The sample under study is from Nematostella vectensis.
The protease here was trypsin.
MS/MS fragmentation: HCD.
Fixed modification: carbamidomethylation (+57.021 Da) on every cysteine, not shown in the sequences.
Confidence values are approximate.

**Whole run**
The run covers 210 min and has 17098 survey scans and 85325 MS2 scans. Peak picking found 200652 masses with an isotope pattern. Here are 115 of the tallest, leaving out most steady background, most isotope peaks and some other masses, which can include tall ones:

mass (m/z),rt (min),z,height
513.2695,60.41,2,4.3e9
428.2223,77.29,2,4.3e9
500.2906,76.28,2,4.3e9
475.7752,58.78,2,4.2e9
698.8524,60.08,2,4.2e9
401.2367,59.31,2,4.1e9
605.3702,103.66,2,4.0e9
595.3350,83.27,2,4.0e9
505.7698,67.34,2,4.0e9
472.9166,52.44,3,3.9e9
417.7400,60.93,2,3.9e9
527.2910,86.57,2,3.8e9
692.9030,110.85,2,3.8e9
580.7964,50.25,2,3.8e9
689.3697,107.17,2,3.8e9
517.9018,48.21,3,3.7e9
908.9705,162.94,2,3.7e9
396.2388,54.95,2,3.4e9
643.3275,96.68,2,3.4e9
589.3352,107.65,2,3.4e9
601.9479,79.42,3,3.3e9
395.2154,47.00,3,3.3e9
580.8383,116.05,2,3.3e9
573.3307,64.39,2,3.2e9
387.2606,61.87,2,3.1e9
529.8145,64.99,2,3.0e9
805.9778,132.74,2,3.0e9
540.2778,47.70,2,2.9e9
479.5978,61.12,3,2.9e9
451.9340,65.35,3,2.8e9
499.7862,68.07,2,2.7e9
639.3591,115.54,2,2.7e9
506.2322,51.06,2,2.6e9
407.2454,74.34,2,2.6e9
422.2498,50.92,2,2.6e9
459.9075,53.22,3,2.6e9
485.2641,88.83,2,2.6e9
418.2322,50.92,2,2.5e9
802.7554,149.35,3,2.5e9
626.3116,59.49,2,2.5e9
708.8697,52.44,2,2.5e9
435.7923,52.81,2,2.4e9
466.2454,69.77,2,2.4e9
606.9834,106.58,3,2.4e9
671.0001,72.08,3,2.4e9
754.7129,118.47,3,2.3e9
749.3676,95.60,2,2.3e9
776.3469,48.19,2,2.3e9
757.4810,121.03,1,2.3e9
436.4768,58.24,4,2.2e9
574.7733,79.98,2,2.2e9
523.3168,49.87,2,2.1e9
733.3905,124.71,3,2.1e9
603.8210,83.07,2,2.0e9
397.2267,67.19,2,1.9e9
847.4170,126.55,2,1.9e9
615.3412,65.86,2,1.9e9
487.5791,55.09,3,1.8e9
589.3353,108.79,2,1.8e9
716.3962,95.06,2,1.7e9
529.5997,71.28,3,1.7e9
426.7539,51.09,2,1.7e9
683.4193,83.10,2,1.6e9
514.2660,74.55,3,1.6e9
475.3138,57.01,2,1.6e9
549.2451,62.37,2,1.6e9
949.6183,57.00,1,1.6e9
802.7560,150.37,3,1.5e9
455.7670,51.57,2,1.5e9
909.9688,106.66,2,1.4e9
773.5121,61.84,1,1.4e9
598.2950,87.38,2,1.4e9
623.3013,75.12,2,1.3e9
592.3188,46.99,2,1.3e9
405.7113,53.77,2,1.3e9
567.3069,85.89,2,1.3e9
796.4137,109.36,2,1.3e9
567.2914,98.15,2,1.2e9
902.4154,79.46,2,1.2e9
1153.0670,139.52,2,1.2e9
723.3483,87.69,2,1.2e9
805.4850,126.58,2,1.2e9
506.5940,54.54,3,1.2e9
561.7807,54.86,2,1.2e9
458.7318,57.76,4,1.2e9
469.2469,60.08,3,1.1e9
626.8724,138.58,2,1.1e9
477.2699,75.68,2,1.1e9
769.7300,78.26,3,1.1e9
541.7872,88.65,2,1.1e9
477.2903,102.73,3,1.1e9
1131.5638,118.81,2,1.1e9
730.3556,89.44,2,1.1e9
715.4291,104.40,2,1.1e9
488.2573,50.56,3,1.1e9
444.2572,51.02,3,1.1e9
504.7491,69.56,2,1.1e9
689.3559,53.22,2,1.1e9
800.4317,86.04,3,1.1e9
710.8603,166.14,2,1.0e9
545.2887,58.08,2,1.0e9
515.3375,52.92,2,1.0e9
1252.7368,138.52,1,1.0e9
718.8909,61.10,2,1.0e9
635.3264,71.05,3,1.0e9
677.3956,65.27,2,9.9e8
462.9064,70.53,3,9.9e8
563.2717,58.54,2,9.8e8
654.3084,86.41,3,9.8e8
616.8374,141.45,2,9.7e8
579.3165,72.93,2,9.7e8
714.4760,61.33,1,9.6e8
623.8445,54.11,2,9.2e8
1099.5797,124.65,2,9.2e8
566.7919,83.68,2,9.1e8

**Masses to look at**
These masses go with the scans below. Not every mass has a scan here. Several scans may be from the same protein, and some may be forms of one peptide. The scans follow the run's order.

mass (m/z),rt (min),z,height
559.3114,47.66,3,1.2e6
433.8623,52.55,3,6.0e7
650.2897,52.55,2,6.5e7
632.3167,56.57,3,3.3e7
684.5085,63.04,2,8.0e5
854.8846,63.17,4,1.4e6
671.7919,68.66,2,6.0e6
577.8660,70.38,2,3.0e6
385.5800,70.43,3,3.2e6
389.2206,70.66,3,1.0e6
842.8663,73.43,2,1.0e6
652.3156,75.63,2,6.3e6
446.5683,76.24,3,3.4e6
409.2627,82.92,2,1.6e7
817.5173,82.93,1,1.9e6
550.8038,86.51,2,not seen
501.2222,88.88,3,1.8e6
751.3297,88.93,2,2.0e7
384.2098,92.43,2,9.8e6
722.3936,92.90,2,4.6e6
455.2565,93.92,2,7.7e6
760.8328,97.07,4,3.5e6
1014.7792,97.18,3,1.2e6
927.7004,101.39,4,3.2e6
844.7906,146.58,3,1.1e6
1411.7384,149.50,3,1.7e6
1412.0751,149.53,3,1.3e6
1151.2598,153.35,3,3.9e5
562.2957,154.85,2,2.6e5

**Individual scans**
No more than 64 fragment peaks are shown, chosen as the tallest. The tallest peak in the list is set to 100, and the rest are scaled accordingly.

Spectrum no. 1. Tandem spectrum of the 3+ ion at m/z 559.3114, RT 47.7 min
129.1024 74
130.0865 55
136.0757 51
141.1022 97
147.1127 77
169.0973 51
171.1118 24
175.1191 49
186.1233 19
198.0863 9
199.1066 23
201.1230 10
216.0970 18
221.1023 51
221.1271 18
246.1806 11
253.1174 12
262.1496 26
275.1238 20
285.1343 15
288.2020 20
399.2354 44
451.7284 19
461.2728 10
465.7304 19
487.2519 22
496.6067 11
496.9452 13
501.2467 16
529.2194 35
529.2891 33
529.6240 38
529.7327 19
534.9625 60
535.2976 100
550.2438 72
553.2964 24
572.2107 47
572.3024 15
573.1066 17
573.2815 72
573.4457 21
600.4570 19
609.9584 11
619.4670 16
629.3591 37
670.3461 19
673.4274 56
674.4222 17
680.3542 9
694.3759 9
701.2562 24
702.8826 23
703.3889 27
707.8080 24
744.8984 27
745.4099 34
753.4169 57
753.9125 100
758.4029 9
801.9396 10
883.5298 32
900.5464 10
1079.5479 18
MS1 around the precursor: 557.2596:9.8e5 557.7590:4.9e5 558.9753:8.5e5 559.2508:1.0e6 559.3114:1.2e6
Best match: none found

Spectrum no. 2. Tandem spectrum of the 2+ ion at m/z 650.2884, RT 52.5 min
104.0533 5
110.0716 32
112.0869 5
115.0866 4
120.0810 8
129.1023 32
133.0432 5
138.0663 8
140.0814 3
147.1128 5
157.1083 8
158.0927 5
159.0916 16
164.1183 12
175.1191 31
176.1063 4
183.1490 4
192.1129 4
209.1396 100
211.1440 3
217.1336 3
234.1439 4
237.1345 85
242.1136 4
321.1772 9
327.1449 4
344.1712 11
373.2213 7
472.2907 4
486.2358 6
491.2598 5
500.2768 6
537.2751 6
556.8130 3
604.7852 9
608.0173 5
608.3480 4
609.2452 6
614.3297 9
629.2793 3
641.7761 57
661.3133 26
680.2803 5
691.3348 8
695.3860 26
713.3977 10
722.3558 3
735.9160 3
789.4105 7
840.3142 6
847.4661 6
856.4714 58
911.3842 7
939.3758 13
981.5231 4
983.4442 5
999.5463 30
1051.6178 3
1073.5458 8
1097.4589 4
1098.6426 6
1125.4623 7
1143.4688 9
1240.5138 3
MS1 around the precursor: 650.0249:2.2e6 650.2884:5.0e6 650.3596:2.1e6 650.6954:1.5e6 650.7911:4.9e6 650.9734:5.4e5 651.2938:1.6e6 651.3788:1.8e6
Best match: RCYEACVWR, probability 0.99
Labelled peaks: {"112.0869": "imm(R-NH3)", "133.0432": "imm(C(cam))", "157.1083": "y1-H2O", "158.0927": "y1-NH3", "159.0916": "imm(W)", "175.1191": "y1", "344.1712": "y2-NH3", "609.2452": "b4", "641.7761": "precursor-NH3 2+", "680.2803": "b5", "691.3348": "y5", "840.3142": "b6", "911.3842": "a7", "939.3758": "b7", "983.4442": "y7", "1097.4589": "a8", "1125.4623": "b8", "1143.4688": "y8"}

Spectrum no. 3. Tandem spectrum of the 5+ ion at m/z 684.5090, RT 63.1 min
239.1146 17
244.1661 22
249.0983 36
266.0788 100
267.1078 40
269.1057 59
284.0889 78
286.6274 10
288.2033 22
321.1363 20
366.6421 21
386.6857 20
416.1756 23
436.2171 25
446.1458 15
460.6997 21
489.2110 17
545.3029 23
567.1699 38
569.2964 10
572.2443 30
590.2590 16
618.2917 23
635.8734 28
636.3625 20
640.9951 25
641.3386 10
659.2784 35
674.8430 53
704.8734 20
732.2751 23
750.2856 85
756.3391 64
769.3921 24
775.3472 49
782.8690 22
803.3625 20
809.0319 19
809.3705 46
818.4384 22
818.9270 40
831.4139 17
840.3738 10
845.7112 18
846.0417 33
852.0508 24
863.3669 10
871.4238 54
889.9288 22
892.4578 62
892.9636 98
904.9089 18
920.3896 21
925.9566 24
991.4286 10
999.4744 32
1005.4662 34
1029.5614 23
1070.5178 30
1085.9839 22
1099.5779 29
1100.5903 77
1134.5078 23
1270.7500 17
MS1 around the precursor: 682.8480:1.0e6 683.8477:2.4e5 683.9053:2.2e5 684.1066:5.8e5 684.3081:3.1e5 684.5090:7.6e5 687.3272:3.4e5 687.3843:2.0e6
Best match: HTSYTCIGATGPCCATLHYGHAGAPNDQEIR with an M+3 precursor, probability 0.99
Labelled peaks: {"239.1146": "b2", "286.6274": "b5-H2O 2+", "288.2033": "y2", "366.6421": "b6-H2O 2+", "436.2171": "y7 2+", "460.6997": "b8 2+", "489.2110": "b4", "545.3029": "y4", "572.2443": "b5-H2O", "590.2590": "b5", "732.2751": "b6-H2O", "750.2856": "b6", "756.3391": "y20 3+", "775.3472": "y21 3+", "782.8690": "y14 2+", "809.0319": "y22 3+", "809.3705": "y22 3+ isotope", "863.3669": "b7", "871.4238": "y7", "889.9288": "y16 2+", "920.3896": "b8", "991.4286": "b9", "999.4744": "y9", "1005.4662": "y18 2+", "1070.5178": "y10"}

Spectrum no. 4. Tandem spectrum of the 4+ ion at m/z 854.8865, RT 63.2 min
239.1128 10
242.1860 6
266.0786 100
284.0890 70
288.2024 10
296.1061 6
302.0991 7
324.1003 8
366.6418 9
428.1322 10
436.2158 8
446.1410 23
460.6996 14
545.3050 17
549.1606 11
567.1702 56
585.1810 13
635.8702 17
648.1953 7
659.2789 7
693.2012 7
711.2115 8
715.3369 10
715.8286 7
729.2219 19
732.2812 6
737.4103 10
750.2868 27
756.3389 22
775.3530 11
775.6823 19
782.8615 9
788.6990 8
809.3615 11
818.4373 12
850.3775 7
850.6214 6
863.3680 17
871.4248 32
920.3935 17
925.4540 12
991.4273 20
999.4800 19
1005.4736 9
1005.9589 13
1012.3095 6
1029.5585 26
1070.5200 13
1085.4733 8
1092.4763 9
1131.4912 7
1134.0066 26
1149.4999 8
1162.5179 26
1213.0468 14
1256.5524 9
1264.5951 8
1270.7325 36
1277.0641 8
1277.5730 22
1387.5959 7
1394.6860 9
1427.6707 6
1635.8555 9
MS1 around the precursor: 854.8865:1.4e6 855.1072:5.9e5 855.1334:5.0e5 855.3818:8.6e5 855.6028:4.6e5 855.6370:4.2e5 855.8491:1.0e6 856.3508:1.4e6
Best match: HTSYTCIGATGPCCATLHYGHAGAPNDQEIR with an M+1 precursor, probability 0.90
Labelled peaks: {"239.1128": "b2", "288.2024": "y2", "366.6418": "b6-H2O 2+", "436.2158": "y7 2+", "460.6996": "b8 2+", "545.3050": "y4", "732.2812": "b6-H2O", "750.2868": "b6", "756.3389": "y20 3+", "775.3530": "y21 3+", "775.6823": "y21 3+ isotope", "782.8615": "y14 2+", "850.3775": "precursor-NH3 4+", "850.6214": "precursor-NH3 4+ isotope", "863.3680": "b7", "871.4248": "y7", "920.3935": "b8", "925.4540": "y17 2+", "991.4273": "b9", "999.4800": "y9", "1005.4736": "y18 2+", "1070.5200": "y10", "1085.4733": "y19 2+", "1092.4763": "b10", "1131.4912": "b11-H2O", "1134.0066": "y20 2+", "1149.4999": "b11", "1162.5179": "y21 2+", "1213.0468": "y22 2+", "1264.5951": "y12", "1277.0641": "y24 2+", "1277.5730": "y24 2+ isotope", "1427.6707": "y13"}

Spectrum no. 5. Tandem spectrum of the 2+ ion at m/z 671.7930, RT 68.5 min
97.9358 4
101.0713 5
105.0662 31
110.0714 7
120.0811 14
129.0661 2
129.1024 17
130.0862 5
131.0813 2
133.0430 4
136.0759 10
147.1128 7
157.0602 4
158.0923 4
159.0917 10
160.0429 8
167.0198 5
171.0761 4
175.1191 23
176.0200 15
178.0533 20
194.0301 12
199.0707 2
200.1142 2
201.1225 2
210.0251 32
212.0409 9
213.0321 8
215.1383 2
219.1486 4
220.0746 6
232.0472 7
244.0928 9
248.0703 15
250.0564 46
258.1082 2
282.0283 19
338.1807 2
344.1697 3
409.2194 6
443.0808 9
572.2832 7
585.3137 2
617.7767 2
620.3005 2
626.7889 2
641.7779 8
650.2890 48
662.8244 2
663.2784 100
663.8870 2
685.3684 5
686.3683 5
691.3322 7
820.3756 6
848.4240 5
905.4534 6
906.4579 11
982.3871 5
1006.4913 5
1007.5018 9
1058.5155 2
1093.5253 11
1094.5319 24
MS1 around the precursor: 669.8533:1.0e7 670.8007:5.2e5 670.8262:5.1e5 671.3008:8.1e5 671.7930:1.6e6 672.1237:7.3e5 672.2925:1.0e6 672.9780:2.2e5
Against scan 2, the neutral mass is about 43.01 Da heavier. The peaks in common include scan 2's y1 and y5. Shifted by that mass: scan 2's b7 to 982.3871.
Best match: [Carbamyl]-RCYEACVWR, probability 0.70
Labelled peaks: {"133.0430": "imm(C(cam))", "136.0759": "imm(Y)", "158.0923": "y1-NH3", "159.0917": "imm(W)", "175.1191": "y1", "200.1142": "b1", "344.1697": "y2-NH3", "620.3005": "y4", "663.2784": "precursor-NH3 2+", "691.3322": "y5", "820.3756": "y6", "982.3871": "b7"}

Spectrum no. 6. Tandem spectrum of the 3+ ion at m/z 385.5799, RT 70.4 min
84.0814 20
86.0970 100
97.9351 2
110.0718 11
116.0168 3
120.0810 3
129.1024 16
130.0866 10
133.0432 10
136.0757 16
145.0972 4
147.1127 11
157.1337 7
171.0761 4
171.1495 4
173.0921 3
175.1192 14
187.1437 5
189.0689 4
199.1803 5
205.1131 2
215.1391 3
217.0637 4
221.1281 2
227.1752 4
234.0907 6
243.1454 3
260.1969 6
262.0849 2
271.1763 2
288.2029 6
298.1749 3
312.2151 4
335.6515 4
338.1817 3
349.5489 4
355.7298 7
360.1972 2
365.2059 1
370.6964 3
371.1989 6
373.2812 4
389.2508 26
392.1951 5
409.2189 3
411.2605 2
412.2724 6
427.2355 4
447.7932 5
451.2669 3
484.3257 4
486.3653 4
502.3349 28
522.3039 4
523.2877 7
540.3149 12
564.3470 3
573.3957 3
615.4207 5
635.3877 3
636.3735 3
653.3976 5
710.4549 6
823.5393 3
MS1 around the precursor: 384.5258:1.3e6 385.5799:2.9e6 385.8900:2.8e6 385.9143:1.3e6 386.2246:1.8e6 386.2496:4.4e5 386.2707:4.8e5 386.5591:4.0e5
Best match: KNPSLLLTLR, probability 0.99
Labelled peaks: {"84.0814": "imm(K-NH3)", "86.0970": "imm(L/I)", "175.1192": "y1", "187.1437": "internal-LT-CO", "199.1803": "internal-LL-CO", "205.1131": "b4-H2O 2+", "215.1391": "internal-LT", "227.1752": "internal-LL", "243.1454": "b2", "271.1763": "y2-NH3", "288.2029": "y2", "298.1749": "internal-PSL", "389.2508": "y3", "409.2189": "b4-H2O", "411.2605": "internal-PSLL", "447.7932": "y8-H2O 2+", "484.3257": "y4-H2O", "502.3349": "y4", "522.3039": "b5-H2O", "523.2877": "b5-NH3", "540.3149": "b5", "615.4207": "y5", "635.3877": "b6-H2O", "636.3735": "b6-NH3", "653.3976": "b6"}

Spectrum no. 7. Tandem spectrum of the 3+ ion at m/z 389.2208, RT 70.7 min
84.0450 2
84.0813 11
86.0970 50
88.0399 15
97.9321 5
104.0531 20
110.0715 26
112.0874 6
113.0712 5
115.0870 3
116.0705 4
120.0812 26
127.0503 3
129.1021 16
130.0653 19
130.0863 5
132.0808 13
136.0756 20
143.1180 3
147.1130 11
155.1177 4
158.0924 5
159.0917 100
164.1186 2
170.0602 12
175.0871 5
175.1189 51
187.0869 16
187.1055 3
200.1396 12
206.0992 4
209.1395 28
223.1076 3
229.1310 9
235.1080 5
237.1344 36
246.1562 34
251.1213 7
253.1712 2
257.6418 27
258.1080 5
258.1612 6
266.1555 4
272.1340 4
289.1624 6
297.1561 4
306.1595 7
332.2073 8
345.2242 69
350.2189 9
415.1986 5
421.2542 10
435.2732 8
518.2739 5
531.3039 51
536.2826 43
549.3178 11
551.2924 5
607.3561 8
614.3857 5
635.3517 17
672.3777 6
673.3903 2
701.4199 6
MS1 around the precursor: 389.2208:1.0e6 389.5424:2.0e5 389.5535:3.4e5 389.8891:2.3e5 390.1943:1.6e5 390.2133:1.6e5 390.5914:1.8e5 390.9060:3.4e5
Best match: HVLADVWVAR, probability 0.99
Labelled peaks: {"86.0970": "imm(L/I)", "88.0399": "imm(D)", "110.0715": "imm(H)", "112.0874": "imm(R-NH3)", "158.0924": "y1-NH3", "159.0917": "imm(W)", "175.1189": "y1", "209.1395": "a2", "229.1310": "y2-NH3", "237.1344": "b2", "246.1562": "y2", "257.6418": "y4-NH3 2+", "266.1555": "y4 2+", "332.2073": "b3-H2O", "345.2242": "y3", "350.2189": "b3", "421.2542": "b4", "518.2739": "b5-H2O", "531.3039": "y4", "536.2826": "b5", "607.3561": "a6", "635.3517": "b6"}

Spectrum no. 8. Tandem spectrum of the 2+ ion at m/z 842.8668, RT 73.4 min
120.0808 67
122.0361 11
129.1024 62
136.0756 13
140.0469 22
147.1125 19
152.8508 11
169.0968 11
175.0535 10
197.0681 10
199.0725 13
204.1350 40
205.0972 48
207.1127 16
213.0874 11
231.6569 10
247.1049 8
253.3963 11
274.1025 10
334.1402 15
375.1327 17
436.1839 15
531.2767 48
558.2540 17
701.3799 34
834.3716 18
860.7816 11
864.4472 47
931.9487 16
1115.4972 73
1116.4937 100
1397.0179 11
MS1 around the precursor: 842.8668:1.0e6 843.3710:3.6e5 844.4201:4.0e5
Best match: FGESFPDQDDNNIGK with an M+2 precursor, probability 0.85
Labelled peaks: {"120.0808": "imm(F)", "129.1024": "y1-H2O", "147.1125": "y1", "204.1350": "y2", "205.0972": "b2", "274.1025": "internal-GES", "334.1402": "b3", "558.2540": "y10 2+", "1115.4972": "y10", "1116.4937": "y10 isotope"}

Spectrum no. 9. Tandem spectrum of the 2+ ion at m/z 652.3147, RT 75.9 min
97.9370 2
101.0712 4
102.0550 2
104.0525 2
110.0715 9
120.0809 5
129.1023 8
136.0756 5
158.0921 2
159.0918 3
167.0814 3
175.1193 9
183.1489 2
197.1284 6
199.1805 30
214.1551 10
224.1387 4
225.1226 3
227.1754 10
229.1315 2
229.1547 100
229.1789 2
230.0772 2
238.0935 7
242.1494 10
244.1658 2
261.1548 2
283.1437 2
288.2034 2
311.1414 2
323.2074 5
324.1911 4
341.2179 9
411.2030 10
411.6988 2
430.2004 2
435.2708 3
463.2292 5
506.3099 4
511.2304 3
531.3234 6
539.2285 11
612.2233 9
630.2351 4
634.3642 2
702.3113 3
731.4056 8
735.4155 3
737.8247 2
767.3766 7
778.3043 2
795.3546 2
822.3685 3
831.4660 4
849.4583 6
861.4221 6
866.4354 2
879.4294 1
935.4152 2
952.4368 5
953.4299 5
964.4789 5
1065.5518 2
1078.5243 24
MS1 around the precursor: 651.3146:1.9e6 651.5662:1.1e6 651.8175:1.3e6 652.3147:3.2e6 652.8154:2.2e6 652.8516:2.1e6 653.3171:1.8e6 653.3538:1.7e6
Best match: unassigned
A peptide near this m/z would explain some peaks: LINDNTQAFLR/2 at m/z 652.85, with y1 175.1193, b2 227.1754, y2 288.2034, b3 341.2179, y3 435.2708, y4 506.3099, y5 634.3642, y6 735.4155, y7 849.4583, y8 964.4789, y9 1078.5243

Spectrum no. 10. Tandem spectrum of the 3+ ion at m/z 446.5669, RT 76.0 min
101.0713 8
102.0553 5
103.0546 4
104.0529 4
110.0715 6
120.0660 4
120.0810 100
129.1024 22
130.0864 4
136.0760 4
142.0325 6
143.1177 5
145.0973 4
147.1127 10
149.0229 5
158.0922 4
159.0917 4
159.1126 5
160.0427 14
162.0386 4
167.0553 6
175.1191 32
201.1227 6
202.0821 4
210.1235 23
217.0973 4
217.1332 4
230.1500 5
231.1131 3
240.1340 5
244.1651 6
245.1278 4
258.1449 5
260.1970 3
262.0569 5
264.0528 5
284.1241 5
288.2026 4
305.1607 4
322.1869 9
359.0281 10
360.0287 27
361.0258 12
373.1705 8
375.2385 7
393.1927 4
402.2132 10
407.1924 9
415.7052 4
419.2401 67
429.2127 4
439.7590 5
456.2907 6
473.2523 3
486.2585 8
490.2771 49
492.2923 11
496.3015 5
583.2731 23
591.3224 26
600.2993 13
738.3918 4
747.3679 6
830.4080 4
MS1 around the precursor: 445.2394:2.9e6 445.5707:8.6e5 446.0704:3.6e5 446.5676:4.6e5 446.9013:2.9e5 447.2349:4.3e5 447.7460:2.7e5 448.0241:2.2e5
Best match: KEDLNFTAPFR, probability 0.99
Labelled peaks: {"102.0553": "imm(E)", "120.0810": "imm(F)", "158.0922": "y1-NH3", "175.1191": "y1", "210.1235": "y3 2+", "217.1332": "internal-PF-CO", "230.1500": "a2", "240.1340": "b2-H2O", "245.1278": "internal-PF", "258.1449": "b2", "305.1607": "y2-NH3", "322.1869": "y2", "373.1705": "b3", "402.2132": "y3-NH3", "415.7052": "b7-H2O 2+", "419.2401": "y3", "473.2523": "y4-NH3", "486.2585": "b4", "490.2771": "y4", "583.2731": "b5-NH3", "591.3224": "y5", "600.2993": "b5", "738.3918": "y6", "747.3679": "b6", "830.4080": "b7-H2O"}

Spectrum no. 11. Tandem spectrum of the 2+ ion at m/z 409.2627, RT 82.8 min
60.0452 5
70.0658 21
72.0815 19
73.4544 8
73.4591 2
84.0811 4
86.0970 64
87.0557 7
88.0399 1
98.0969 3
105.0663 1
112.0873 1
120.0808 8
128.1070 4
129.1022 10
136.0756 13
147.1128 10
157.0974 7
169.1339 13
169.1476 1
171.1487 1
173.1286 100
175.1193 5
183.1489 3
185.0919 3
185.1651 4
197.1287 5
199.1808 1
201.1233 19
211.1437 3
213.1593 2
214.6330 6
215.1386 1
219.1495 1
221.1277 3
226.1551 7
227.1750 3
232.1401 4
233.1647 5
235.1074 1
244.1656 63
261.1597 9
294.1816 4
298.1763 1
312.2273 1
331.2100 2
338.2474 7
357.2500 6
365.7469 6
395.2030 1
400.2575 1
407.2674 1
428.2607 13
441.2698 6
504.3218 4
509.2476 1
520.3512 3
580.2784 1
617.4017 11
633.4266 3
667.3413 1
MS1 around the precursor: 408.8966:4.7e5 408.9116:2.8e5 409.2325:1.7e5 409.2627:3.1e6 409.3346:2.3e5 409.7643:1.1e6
Best match: SILFIPK, probability 0.99
Labelled peaks: {"60.0452": "a1", "70.0658": "imm(P)", "84.0811": "imm(K-NH3)", "86.0970": "imm(L/I)", "120.0808": "imm(F)", "129.1022": "y1-H2O", "147.1128": "y1", "173.1286": "a2", "183.1489": "internal-IP-CO", "199.1808": "internal-IL-CO", "201.1233": "b2", "211.1437": "internal-IP", "226.1551": "y2-H2O", "227.1750": "internal-IL", "233.1647": "internal-LF-CO", "244.1656": "y2", "261.1597": "internal-LF", "357.2500": "y3", "365.7469": "y6 2+", "400.2575": "precursor-H2O 2+", "504.3218": "y4", "617.4017": "y5"}

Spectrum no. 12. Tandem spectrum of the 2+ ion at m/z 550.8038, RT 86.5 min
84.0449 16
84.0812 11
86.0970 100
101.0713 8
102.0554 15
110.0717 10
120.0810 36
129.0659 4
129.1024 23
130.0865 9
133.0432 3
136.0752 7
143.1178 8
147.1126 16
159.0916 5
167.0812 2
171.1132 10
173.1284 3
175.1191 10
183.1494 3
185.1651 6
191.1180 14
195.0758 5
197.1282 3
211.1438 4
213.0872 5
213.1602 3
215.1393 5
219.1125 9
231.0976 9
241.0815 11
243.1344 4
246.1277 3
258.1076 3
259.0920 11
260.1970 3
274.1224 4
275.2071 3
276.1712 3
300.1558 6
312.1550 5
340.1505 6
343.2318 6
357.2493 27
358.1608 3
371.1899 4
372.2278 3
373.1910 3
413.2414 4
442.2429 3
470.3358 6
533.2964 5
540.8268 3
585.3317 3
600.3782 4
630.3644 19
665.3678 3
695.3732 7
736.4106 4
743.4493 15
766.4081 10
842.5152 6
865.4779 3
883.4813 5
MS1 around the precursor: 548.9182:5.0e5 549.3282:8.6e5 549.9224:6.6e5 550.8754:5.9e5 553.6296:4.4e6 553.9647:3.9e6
Best match: EEVICLPLK, probability 0.99
Labelled peaks: {"84.0449": "imm(E-H2O)", "84.0812": "imm(K-NH3)", "86.0970": "imm(L/I)", "102.0554": "a1", "129.1024": "y1-H2O", "130.0865": "y1-NH3", "133.0432": "imm(C(cam))", "147.1126": "y1", "183.1494": "internal-LP-CO", "185.1651": "internal-VI-CO", "211.1438": "internal-LP", "213.1602": "internal-VI", "231.0976": "a2", "241.0815": "b2-H2O", "246.1277": "internal-IC-CO", "259.0920": "b2", "260.1970": "y2", "274.1224": "internal-IC", "340.1505": "b3-H2O", "357.2493": "y3", "358.1608": "b3", "372.2278": "y6 2+", "373.1910": "internal-VIC", "470.3358": "y4", "630.3644": "y5", "743.4493": "y6", "842.5152": "y7"}
Probably co-isolated: LGLEIQEVAGTDFKK/3 at m/z 549.97, with b2 171.1132, y2 275.2071, b4 413.2414, y6 695.3732, y7 766.4081, y8 865.4779

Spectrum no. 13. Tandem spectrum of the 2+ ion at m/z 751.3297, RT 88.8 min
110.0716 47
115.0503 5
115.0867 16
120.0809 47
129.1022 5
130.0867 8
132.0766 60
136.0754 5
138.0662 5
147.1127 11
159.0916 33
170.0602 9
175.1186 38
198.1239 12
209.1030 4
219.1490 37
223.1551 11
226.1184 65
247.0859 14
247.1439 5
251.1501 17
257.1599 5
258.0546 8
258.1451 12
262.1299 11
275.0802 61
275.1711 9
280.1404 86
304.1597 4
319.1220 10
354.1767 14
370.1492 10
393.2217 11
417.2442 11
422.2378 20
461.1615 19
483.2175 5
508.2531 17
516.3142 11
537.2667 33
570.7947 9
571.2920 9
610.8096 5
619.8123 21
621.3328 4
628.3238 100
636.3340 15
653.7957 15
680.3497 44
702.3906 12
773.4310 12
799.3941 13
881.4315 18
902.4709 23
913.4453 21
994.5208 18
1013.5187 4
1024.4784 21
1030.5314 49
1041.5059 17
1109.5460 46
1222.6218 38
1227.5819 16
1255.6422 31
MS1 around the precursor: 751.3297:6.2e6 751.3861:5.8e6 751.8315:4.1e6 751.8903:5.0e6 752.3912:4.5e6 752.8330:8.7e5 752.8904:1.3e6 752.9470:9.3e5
Best match: NCWQNYVDFQK, probability 0.99
Labelled peaks: {"120.0809": "imm(F)", "129.1022": "y1-H2O", "130.0867": "y1-NH3", "136.0754": "imm(Y)", "147.1127": "y1", "159.0916": "imm(W)", "247.0859": "a2", "257.1599": "y2-H2O", "258.0546": "b2-NH3", "258.1451": "y2-NH3", "275.0802": "b2", "275.1711": "y2", "422.2378": "y3", "461.1615": "b3", "537.2667": "y4", "636.3340": "y5", "799.3941": "y6", "913.4453": "y7", "1024.4784": "y8-NH3", "1041.5059": "y8", "1227.5819": "y9"}

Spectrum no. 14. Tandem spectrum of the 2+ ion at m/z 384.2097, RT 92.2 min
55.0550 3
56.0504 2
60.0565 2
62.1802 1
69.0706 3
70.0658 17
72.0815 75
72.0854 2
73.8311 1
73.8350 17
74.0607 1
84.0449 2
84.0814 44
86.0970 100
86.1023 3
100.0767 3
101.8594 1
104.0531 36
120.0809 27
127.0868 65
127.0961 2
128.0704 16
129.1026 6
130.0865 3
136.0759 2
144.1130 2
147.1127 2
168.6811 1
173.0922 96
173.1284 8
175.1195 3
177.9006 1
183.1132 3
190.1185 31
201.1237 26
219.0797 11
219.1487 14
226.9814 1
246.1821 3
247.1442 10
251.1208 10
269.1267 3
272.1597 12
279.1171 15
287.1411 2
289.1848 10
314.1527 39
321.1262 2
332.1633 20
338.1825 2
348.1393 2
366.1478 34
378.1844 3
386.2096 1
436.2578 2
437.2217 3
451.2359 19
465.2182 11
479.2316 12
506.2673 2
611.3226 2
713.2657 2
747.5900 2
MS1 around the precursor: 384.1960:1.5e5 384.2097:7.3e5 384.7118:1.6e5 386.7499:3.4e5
Best match: LSMFAAK, probability 0.70
Labelled peaks: {"84.0814": "imm(K-NH3)", "86.0970": "imm(L/I)", "104.0531": "imm(M)", "120.0809": "imm(F)", "129.1026": "y1-H2O", "130.0865": "y1-NH3", "147.1127": "y1", "173.1284": "a2", "183.1132": "b2-H2O", "201.1237": "b2", "272.1597": "y3-NH3", "289.1848": "y3", "314.1527": "b3-H2O", "332.1633": "b3", "348.1393": "internal-SMF-H2O", "366.1478": "internal-SMF", "436.2578": "y4", "451.2359": "a4", "479.2316": "b4"}

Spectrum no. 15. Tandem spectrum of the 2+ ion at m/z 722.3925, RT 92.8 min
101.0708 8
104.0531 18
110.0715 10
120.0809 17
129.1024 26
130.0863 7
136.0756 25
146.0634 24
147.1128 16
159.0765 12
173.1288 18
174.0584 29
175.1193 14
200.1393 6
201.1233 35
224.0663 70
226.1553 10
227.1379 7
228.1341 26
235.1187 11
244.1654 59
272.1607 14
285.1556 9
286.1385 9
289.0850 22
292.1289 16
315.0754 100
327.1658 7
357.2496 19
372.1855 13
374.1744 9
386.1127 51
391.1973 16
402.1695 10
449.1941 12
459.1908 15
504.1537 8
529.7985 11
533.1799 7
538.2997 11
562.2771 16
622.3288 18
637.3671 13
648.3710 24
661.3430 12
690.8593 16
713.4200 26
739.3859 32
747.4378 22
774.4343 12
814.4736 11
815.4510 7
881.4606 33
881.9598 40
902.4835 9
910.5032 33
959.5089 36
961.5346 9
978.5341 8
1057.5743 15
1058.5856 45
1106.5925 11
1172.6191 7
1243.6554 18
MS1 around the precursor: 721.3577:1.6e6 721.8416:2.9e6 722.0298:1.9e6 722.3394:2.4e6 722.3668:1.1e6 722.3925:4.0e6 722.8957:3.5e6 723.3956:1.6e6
Best match: SLGNIGQLVICNR, probability 0.99
Labelled peaks: {"101.0708": "imm(Q)", "173.1288": "a2", "175.1193": "y1", "201.1233": "b2", "372.1855": "b4", "449.1941": "y3", "562.2771": "y4", "622.3288": "y11 2+", "661.3430": "y5", "774.4343": "y6", "902.4835": "y7", "959.5089": "y8", "1243.6554": "y11"}

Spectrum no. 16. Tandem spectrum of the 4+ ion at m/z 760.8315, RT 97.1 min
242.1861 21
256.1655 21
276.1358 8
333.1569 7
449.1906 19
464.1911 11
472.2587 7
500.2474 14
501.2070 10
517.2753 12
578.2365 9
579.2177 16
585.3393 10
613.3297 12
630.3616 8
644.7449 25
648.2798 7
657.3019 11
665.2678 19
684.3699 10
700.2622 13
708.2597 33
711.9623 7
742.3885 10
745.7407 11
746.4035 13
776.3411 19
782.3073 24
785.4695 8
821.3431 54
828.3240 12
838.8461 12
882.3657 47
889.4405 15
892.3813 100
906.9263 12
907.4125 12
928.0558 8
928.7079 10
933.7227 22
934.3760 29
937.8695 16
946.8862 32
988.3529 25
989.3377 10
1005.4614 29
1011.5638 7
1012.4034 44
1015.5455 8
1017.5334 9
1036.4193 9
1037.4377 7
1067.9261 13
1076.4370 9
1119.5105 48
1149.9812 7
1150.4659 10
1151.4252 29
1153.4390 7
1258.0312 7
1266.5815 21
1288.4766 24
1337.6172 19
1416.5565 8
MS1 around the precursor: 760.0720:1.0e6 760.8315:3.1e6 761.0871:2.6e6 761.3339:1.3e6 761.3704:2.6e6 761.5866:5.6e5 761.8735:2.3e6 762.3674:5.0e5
Best match: IKPGMSQFQMESLFQHYCYSEGGCR, probability 0.90
Labelled peaks: {"242.1861": "b2", "449.1906": "y4", "578.2365": "y5", "644.7449": "y10 2+", "648.2798": "internal-PGMSQF", "665.2678": "y6", "700.2622": "y11-NH3 2+", "742.3885": "b7", "782.3073": "y12 2+", "828.3240": "y7", "838.8461": "y13 2+", "882.3657": "y14 2+", "933.7227": "y23 3+", "937.8695": "y15-H2O 2+", "946.8862": "y15 2+", "988.3529": "y8", "1012.4034": "y16 2+", "1017.5334": "b9", "1067.9261": "y17-NH3 2+", "1076.4370": "y17 2+", "1149.9812": "y18 2+", "1151.4252": "y9", "1288.4766": "y10", "1416.5565": "y11"}

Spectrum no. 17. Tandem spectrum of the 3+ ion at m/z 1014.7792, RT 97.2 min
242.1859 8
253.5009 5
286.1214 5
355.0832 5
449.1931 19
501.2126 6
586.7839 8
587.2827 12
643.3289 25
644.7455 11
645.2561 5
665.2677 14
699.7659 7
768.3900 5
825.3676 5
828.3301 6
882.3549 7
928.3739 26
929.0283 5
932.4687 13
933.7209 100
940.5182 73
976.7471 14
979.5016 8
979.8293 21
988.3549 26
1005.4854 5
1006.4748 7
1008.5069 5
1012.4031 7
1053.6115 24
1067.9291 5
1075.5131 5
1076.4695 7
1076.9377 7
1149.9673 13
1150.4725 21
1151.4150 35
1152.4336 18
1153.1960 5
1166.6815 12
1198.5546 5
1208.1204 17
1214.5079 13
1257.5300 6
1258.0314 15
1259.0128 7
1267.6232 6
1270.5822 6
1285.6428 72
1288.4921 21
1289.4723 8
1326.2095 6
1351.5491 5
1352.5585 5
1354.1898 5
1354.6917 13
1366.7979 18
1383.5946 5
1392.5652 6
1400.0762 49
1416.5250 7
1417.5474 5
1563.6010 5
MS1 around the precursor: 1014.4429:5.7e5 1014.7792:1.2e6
Best match: IKPGMSQFQMESLFQHYCYSEGGCR with an M+2 precursor, probability 0.99
Labelled peaks: {"242.1859": "b2", "286.1214": "internal-PGM", "449.1931": "y4", "501.2126": "internal-PGMSQ", "644.7455": "y10 2+", "665.2677": "y6", "699.7659": "y11-H2O 2+", "828.3301": "y7", "882.3549": "y14 2+", "933.7209": "y23 3+", "988.3549": "y8", "1012.4031": "y16 2+", "1067.9291": "y17-NH3 2+", "1149.9673": "y18 2+", "1150.4725": "y18 2+ isotope", "1151.4150": "y9", "1257.5300": "y20 2+", "1258.0314": "y20 2+ isotope", "1288.4921": "y10", "1351.5491": "y22 2+", "1400.0762": "y23 2+", "1416.5250": "y11", "1563.6010": "y12"}

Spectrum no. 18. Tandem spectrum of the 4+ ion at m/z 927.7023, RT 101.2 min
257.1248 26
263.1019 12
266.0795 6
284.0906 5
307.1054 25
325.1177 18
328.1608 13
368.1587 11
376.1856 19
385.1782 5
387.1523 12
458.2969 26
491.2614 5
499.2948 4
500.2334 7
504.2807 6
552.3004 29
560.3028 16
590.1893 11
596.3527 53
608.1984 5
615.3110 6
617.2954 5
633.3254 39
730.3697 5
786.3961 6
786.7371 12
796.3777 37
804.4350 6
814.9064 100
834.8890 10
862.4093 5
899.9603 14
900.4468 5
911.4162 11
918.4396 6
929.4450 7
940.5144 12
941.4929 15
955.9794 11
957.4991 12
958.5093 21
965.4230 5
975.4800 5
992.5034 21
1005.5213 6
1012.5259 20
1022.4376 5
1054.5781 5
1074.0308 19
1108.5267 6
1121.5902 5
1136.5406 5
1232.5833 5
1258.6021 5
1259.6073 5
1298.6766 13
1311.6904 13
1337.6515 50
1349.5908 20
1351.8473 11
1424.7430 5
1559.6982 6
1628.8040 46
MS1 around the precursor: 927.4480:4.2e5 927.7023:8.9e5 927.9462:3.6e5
Best match: AANAGPLDAHVDGCPIYGQGIPGDYAIAHNMTPLTK with an M+2 precursor, probability 0.90
Labelled peaks: {"257.1248": "b3", "328.1608": "b4", "368.1587": "b5-NH3", "385.1782": "b5", "458.2969": "y4", "617.2954": "internal-PGDYAI", "786.3961": "y22 3+", "786.7371": "y22 3+ isotope", "804.4350": "y7", "814.9064": "y15 2+", "899.9603": "y17 2+", "918.4396": "b10", "941.4929": "y8", "992.5034": "y19 2+", "1012.5259": "y9", "1074.0308": "y20 2+", "1349.5908": "b14", "1628.8040": "y15"}

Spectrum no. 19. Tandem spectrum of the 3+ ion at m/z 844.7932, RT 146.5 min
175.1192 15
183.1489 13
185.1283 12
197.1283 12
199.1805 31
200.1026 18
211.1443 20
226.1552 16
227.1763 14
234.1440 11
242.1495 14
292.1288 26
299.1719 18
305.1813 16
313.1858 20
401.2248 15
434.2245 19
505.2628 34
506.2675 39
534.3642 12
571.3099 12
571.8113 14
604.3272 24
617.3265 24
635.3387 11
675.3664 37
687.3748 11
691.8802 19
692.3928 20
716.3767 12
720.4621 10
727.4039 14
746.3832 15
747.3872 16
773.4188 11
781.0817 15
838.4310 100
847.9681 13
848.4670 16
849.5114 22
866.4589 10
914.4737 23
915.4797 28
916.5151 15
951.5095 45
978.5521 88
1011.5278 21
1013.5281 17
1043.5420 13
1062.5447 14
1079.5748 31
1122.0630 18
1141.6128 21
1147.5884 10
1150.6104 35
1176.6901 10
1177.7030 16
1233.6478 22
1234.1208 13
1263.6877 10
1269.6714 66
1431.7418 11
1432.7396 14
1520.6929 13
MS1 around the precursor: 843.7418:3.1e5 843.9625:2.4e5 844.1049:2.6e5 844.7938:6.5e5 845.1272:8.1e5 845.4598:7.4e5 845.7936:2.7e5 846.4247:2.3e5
Best match: IPLPISVEEYQIAQLYAVAEASK, probability 0.98
Labelled peaks: {"183.1489": "a2", "185.1283": "internal-IA", "200.1026": "internal-AQ", "211.1443": "b2", "234.1440": "y2", "242.1495": "internal-QI", "292.1288": "internal-YQ", "305.1813": "y3", "313.1858": "internal-QIA", "434.2245": "y4", "505.2628": "y5", "534.3642": "b5", "604.3272": "y6", "675.3664": "y7", "687.3748": "y13-H2O 2+", "720.4621": "b7", "838.4310": "y8", "849.5114": "b8", "951.5095": "y9", "978.5521": "b9", "1062.5447": "y10-NH3", "1079.5748": "y10", "1141.6128": "b10", "1150.6104": "y11", "1263.6877": "y12", "1269.6714": "b11"}

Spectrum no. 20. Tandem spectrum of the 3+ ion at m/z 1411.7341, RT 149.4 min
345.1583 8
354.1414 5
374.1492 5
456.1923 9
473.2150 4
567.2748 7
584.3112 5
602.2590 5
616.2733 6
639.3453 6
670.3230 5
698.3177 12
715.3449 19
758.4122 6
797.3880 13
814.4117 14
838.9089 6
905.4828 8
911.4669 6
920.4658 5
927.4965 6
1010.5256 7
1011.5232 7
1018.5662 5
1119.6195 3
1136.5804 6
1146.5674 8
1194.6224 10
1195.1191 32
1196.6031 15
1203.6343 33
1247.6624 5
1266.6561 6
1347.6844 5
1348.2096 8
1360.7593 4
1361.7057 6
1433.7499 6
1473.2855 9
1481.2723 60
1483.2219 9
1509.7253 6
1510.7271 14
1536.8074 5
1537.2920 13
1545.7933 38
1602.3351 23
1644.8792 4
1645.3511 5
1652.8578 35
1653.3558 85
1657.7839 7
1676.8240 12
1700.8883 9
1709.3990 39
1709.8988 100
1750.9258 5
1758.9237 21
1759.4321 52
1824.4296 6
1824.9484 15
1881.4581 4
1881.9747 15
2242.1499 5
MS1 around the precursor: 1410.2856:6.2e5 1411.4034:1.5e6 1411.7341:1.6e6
Best match: VLEQNMVLTIEPGIYFIRPVLEPAFTNPEISHFFNR with an M+2 precursor, probability 0.90
Labelled peaks: {"345.1583": "internal-NMV", "374.1492": "internal-QNM", "473.2150": "internal-QNMV", "567.2748": "b5-NH3", "584.3112": "b5", "698.3177": "b6-NH3", "715.3449": "b6", "797.3880": "b7-NH3", "814.4117": "b7", "838.9089": "y14 2+", "920.4658": "y7", "927.4965": "b8", "1010.5256": "b9-H2O", "1011.5232": "b9-NH3", "1146.5674": "y9", "1347.6844": "y22 2+", "1481.2723": "y25 2+", "1536.8074": "y26-H2O 2+", "1537.2920": "y26-NH3 2+", "1545.7933": "y26 2+", "1602.3351": "y27 2+", "1652.8578": "y28 2+", "1653.3558": "y28 2+ isotope", "1676.8240": "y14", "1700.8883": "b15", "1709.3990": "y29 2+", "1709.8988": "y29 2+ isotope", "1758.9237": "y30 2+", "1759.4321": "y30 2+ isotope", "1824.4296": "y31 2+", "1824.9484": "b32 2+", "1881.4581": "y32 2+", "1881.9747": "y32 2+ isotope"}

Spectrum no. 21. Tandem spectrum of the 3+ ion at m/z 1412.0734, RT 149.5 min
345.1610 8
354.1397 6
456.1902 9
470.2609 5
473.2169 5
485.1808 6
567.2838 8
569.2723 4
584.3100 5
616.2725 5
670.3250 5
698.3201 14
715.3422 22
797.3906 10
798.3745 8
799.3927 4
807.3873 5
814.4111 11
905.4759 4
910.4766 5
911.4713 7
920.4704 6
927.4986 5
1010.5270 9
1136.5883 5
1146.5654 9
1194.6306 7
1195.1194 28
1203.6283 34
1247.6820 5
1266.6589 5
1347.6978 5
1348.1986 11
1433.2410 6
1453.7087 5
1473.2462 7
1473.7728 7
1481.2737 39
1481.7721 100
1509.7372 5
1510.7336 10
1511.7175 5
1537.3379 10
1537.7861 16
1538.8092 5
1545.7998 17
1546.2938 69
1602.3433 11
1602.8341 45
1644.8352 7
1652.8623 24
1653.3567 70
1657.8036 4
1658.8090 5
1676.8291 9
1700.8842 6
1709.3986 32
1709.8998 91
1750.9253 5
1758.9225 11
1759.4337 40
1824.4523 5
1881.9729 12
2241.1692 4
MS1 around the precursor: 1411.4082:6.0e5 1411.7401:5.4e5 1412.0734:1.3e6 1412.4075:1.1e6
Best match: VLEQNMVLTIEPGIYFIRPVLEPAFTNPEISHFFNR with an M+3 precursor, probability 0.65 / VLEQNMVLTIEPGIYFIRPVLEPAFTN[Deamidated]PEISHFFNR with an M+2 precursor, probability 0.20
Labelled peaks (best match): {"345.1610": "internal-NMV", "470.2609": "b4", "473.2169": "internal-QNMV", "567.2838": "b5-NH3", "584.3100": "b5", "698.3201": "b6-NH3", "715.3422": "b6", "797.3906": "b7-NH3", "807.3873": "y6", "814.4111": "b7", "910.4766": "b8-NH3", "920.4704": "y7", "927.4986": "b8", "1010.5270": "b9-H2O", "1146.5654": "y9", "1347.6978": "y22 2+", "1348.1986": "y22 2+ isotope", "1481.2737": "y25 2+", "1481.7721": "y25 2+ isotope", "1545.7998": "y26 2+", "1546.2938": "y26 2+ isotope", "1602.3433": "y27 2+", "1602.8341": "y27 2+ isotope", "1652.8623": "y28 2+", "1653.3567": "y28 2+ isotope", "1658.8090": "y14-H2O", "1676.8291": "y14", "1700.8842": "b15", "1709.3986": "y29 2+", "1709.8998": "y29 2+ isotope", "1758.9225": "y30 2+", "1759.4337": "y30 2+ isotope", "1824.4523": "y31 2+"}

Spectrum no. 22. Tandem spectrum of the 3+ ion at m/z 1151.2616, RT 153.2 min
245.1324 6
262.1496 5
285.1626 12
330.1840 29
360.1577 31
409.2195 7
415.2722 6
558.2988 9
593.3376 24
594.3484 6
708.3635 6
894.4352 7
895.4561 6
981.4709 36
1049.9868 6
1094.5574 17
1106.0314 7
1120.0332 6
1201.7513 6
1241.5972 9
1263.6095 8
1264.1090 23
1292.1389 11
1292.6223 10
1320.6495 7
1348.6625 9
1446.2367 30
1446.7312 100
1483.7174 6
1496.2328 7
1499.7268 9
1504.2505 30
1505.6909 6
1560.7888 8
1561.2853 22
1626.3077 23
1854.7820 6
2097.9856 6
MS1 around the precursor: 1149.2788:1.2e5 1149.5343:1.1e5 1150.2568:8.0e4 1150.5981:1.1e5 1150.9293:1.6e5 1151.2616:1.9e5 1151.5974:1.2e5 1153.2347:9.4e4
Best match: VVMLDPVLTSALINKN[Deamidated]EEMEQLSWDALFSR with an M+2 precursor, probability 0.40 / VVMLDPVLTSALIN[Deamidated]KNEEMEQLSWDALFSR with an M+2 precursor, probability 0.40 / VVMLDPVLTSALINKNEEMEQ[Deamidated]LSWDALFSR with an M+2 precursor, probability 0.10
Labelled peaks (best match): {"245.1324": "internal-ML", "262.1496": "y2", "330.1840": "b3", "360.1577": "internal-MLD", "409.2195": "y3", "558.2988": "b5", "593.3376": "y5", "708.3635": "y6", "894.4352": "y7", "981.4709": "y8", "1094.5574": "y9", "1106.0314": "y18 2+", "1241.5972": "y21 2+", "1292.1389": "y22 2+", "1348.6625": "y23 2+", "1446.7312": "y25 2+", "1504.2505": "y26 2+", "1560.7888": "y27 2+", "1561.2853": "y27 2+ isotope", "1626.3077": "y28 2+", "2097.9856": "y17"}

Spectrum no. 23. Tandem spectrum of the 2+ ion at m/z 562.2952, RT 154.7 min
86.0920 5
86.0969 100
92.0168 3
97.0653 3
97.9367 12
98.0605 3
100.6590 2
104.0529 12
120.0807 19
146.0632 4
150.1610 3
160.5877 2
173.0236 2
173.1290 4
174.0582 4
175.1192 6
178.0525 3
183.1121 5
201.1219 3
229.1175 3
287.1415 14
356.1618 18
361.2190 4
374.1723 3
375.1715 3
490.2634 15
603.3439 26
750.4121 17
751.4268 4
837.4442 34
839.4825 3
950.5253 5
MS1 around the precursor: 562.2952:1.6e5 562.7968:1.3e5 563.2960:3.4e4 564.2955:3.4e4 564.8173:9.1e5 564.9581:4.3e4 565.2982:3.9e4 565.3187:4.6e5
Best match: [Acetyl]-MLSFLESVR, probability 0.99
Labelled peaks: {"86.0969": "imm(L/I)", "104.0529": "imm(M)", "120.0807": "imm(F)", "146.0632": "a1", "173.1290": "internal-LS-CO", "174.0582": "b1", "175.1192": "y1", "183.1121": "internal-LS-H2O", "201.1219": "internal-LS", "287.1415": "b2", "356.1618": "b3-H2O", "361.2190": "y3", "374.1723": "b3", "490.2634": "y4", "603.3439": "y5", "750.4121": "y6", "837.4442": "y7", "950.5253": "y8"}

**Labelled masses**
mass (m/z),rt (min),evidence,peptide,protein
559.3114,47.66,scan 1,unassigned,-
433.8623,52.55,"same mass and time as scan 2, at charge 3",RCYEACVWR,Uncharacterized protein (A7T626)
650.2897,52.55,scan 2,RCYEACVWR,Uncharacterized protein (A7T626)
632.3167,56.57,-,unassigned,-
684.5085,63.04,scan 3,HTSYTCIGATGPCCATLHYGHAGAPNDQEIR with an M+3 precursor,Xaa-Pro dipeptidase (A7RHF5)
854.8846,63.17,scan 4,HTSYTCIGATGPCCATLHYGHAGAPNDQEIR with an M+1 precursor,Xaa-Pro dipeptidase (A7RHF5)
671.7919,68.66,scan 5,[Carbamyl]-RCYEACVWR (uncertain),"Uncharacterized protein (A7T626), if the peptide is right"
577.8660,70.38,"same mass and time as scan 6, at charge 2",KNPSLLLTLR,Xaa-Pro dipeptidase (A7RHF5)
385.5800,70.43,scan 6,KNPSLLLTLR,Xaa-Pro dipeptidase (A7RHF5)
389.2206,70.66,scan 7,HVLADVWVAR,60S ribosomal export protein NMD3 (A7T3J4)
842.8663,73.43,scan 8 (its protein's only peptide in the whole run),FGESFPDQDDNNIGK with an M+2 precursor,Ion transport domain-containing protein (A7SYW3) (rests on one peptide)
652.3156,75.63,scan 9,unassigned,-
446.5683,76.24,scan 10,KEDLNFTAPFR,type I protein arginine methyltransferase (A7RLI7)
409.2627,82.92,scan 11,SILFIPK,Xaa-Pro dipeptidase (A7RHF5)
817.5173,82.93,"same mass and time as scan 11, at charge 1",SILFIPK,Xaa-Pro dipeptidase (A7RHF5)
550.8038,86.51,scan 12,EEVICLPLK,60S ribosomal export protein NMD3 (A7T3J4)
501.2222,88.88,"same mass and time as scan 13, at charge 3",NCWQNYVDFQK,Uncharacterized protein (A7T9B2)
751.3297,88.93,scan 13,NCWQNYVDFQK,Uncharacterized protein (A7T9B2)
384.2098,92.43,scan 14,LSMFAAK (uncertain),"type I protein arginine methyltransferase (A7RLI7), if the peptide is right"
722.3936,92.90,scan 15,SLGNIGQLVICNR,60S ribosomal export protein NMD3 (A7T3J4)
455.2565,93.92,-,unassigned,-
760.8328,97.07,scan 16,IKPGMSQFQMESLFQHYCYSEGGCR,Xaa-Pro dipeptidase (A7RHF5)
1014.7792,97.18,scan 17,IKPGMSQFQMESLFQHYCYSEGGCR with an M+2 precursor,Xaa-Pro dipeptidase (A7RHF5)
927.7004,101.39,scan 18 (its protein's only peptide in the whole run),AANAGPLDAHVDGCPIYGQGIPGDYAIAHNMTPLTK with an M+2 precursor,Ion transport domain-containing protein (A7SYW3) (rests on one peptide)
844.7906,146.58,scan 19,IPLPISVEEYQIAQLYAVAEASK,Phosphatidylinositol transfer protein N-terminal domain-containing protein (A7RZ09)
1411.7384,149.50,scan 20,VLEQNMVLTIEPGIYFIRPVLEPAFTNPEISHFFNR with an M+2 precursor,Xaa-Pro dipeptidase (A7RHF5)
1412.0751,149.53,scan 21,VLEQNMVLTIEPGIYFIRPVLEPAFTNPEISHFFNR with an M+3 precursor (uncertain),Xaa-Pro dipeptidase (A7RHF5)
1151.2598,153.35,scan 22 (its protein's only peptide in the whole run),VVMLDPVLTSALINKN[Deamidated]EEMEQLSWDALFSR with an M+2 precursor (uncertain),Uncharacterized protein (A7RTR9) (rests on one peptide)
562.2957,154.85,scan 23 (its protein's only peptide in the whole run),[Acetyl]-MLSFLESVR,Uncharacterized protein (A7RHN3) (rests on one peptide)

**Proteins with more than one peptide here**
- Scans 3, 4, 6, 11, 16, 17, 20 and 21: 5 peptides of Xaa-Pro dipeptidase (NEMVEDRAFT_v1g236342, A7RHF5). These scans cover residues 93-99, 139-148, 213-268 and 402-437 of its 501 residues.
- Scans 7, 12 and 15: 3 peptides of 60S ribosomal export protein NMD3 (NEMVEDRAFT_v1g144377, A7T3J4). These scans cover residues 247-255, 259-271 and 336-345 of its 491 residues.
- Scans 8 and 18: 2 peptides of Ion transport domain-containing protein (NEMVEDRAFT_v1g248149, A7SYW3). These scans cover residues 818-832 and 905-940 of its 1148 residues.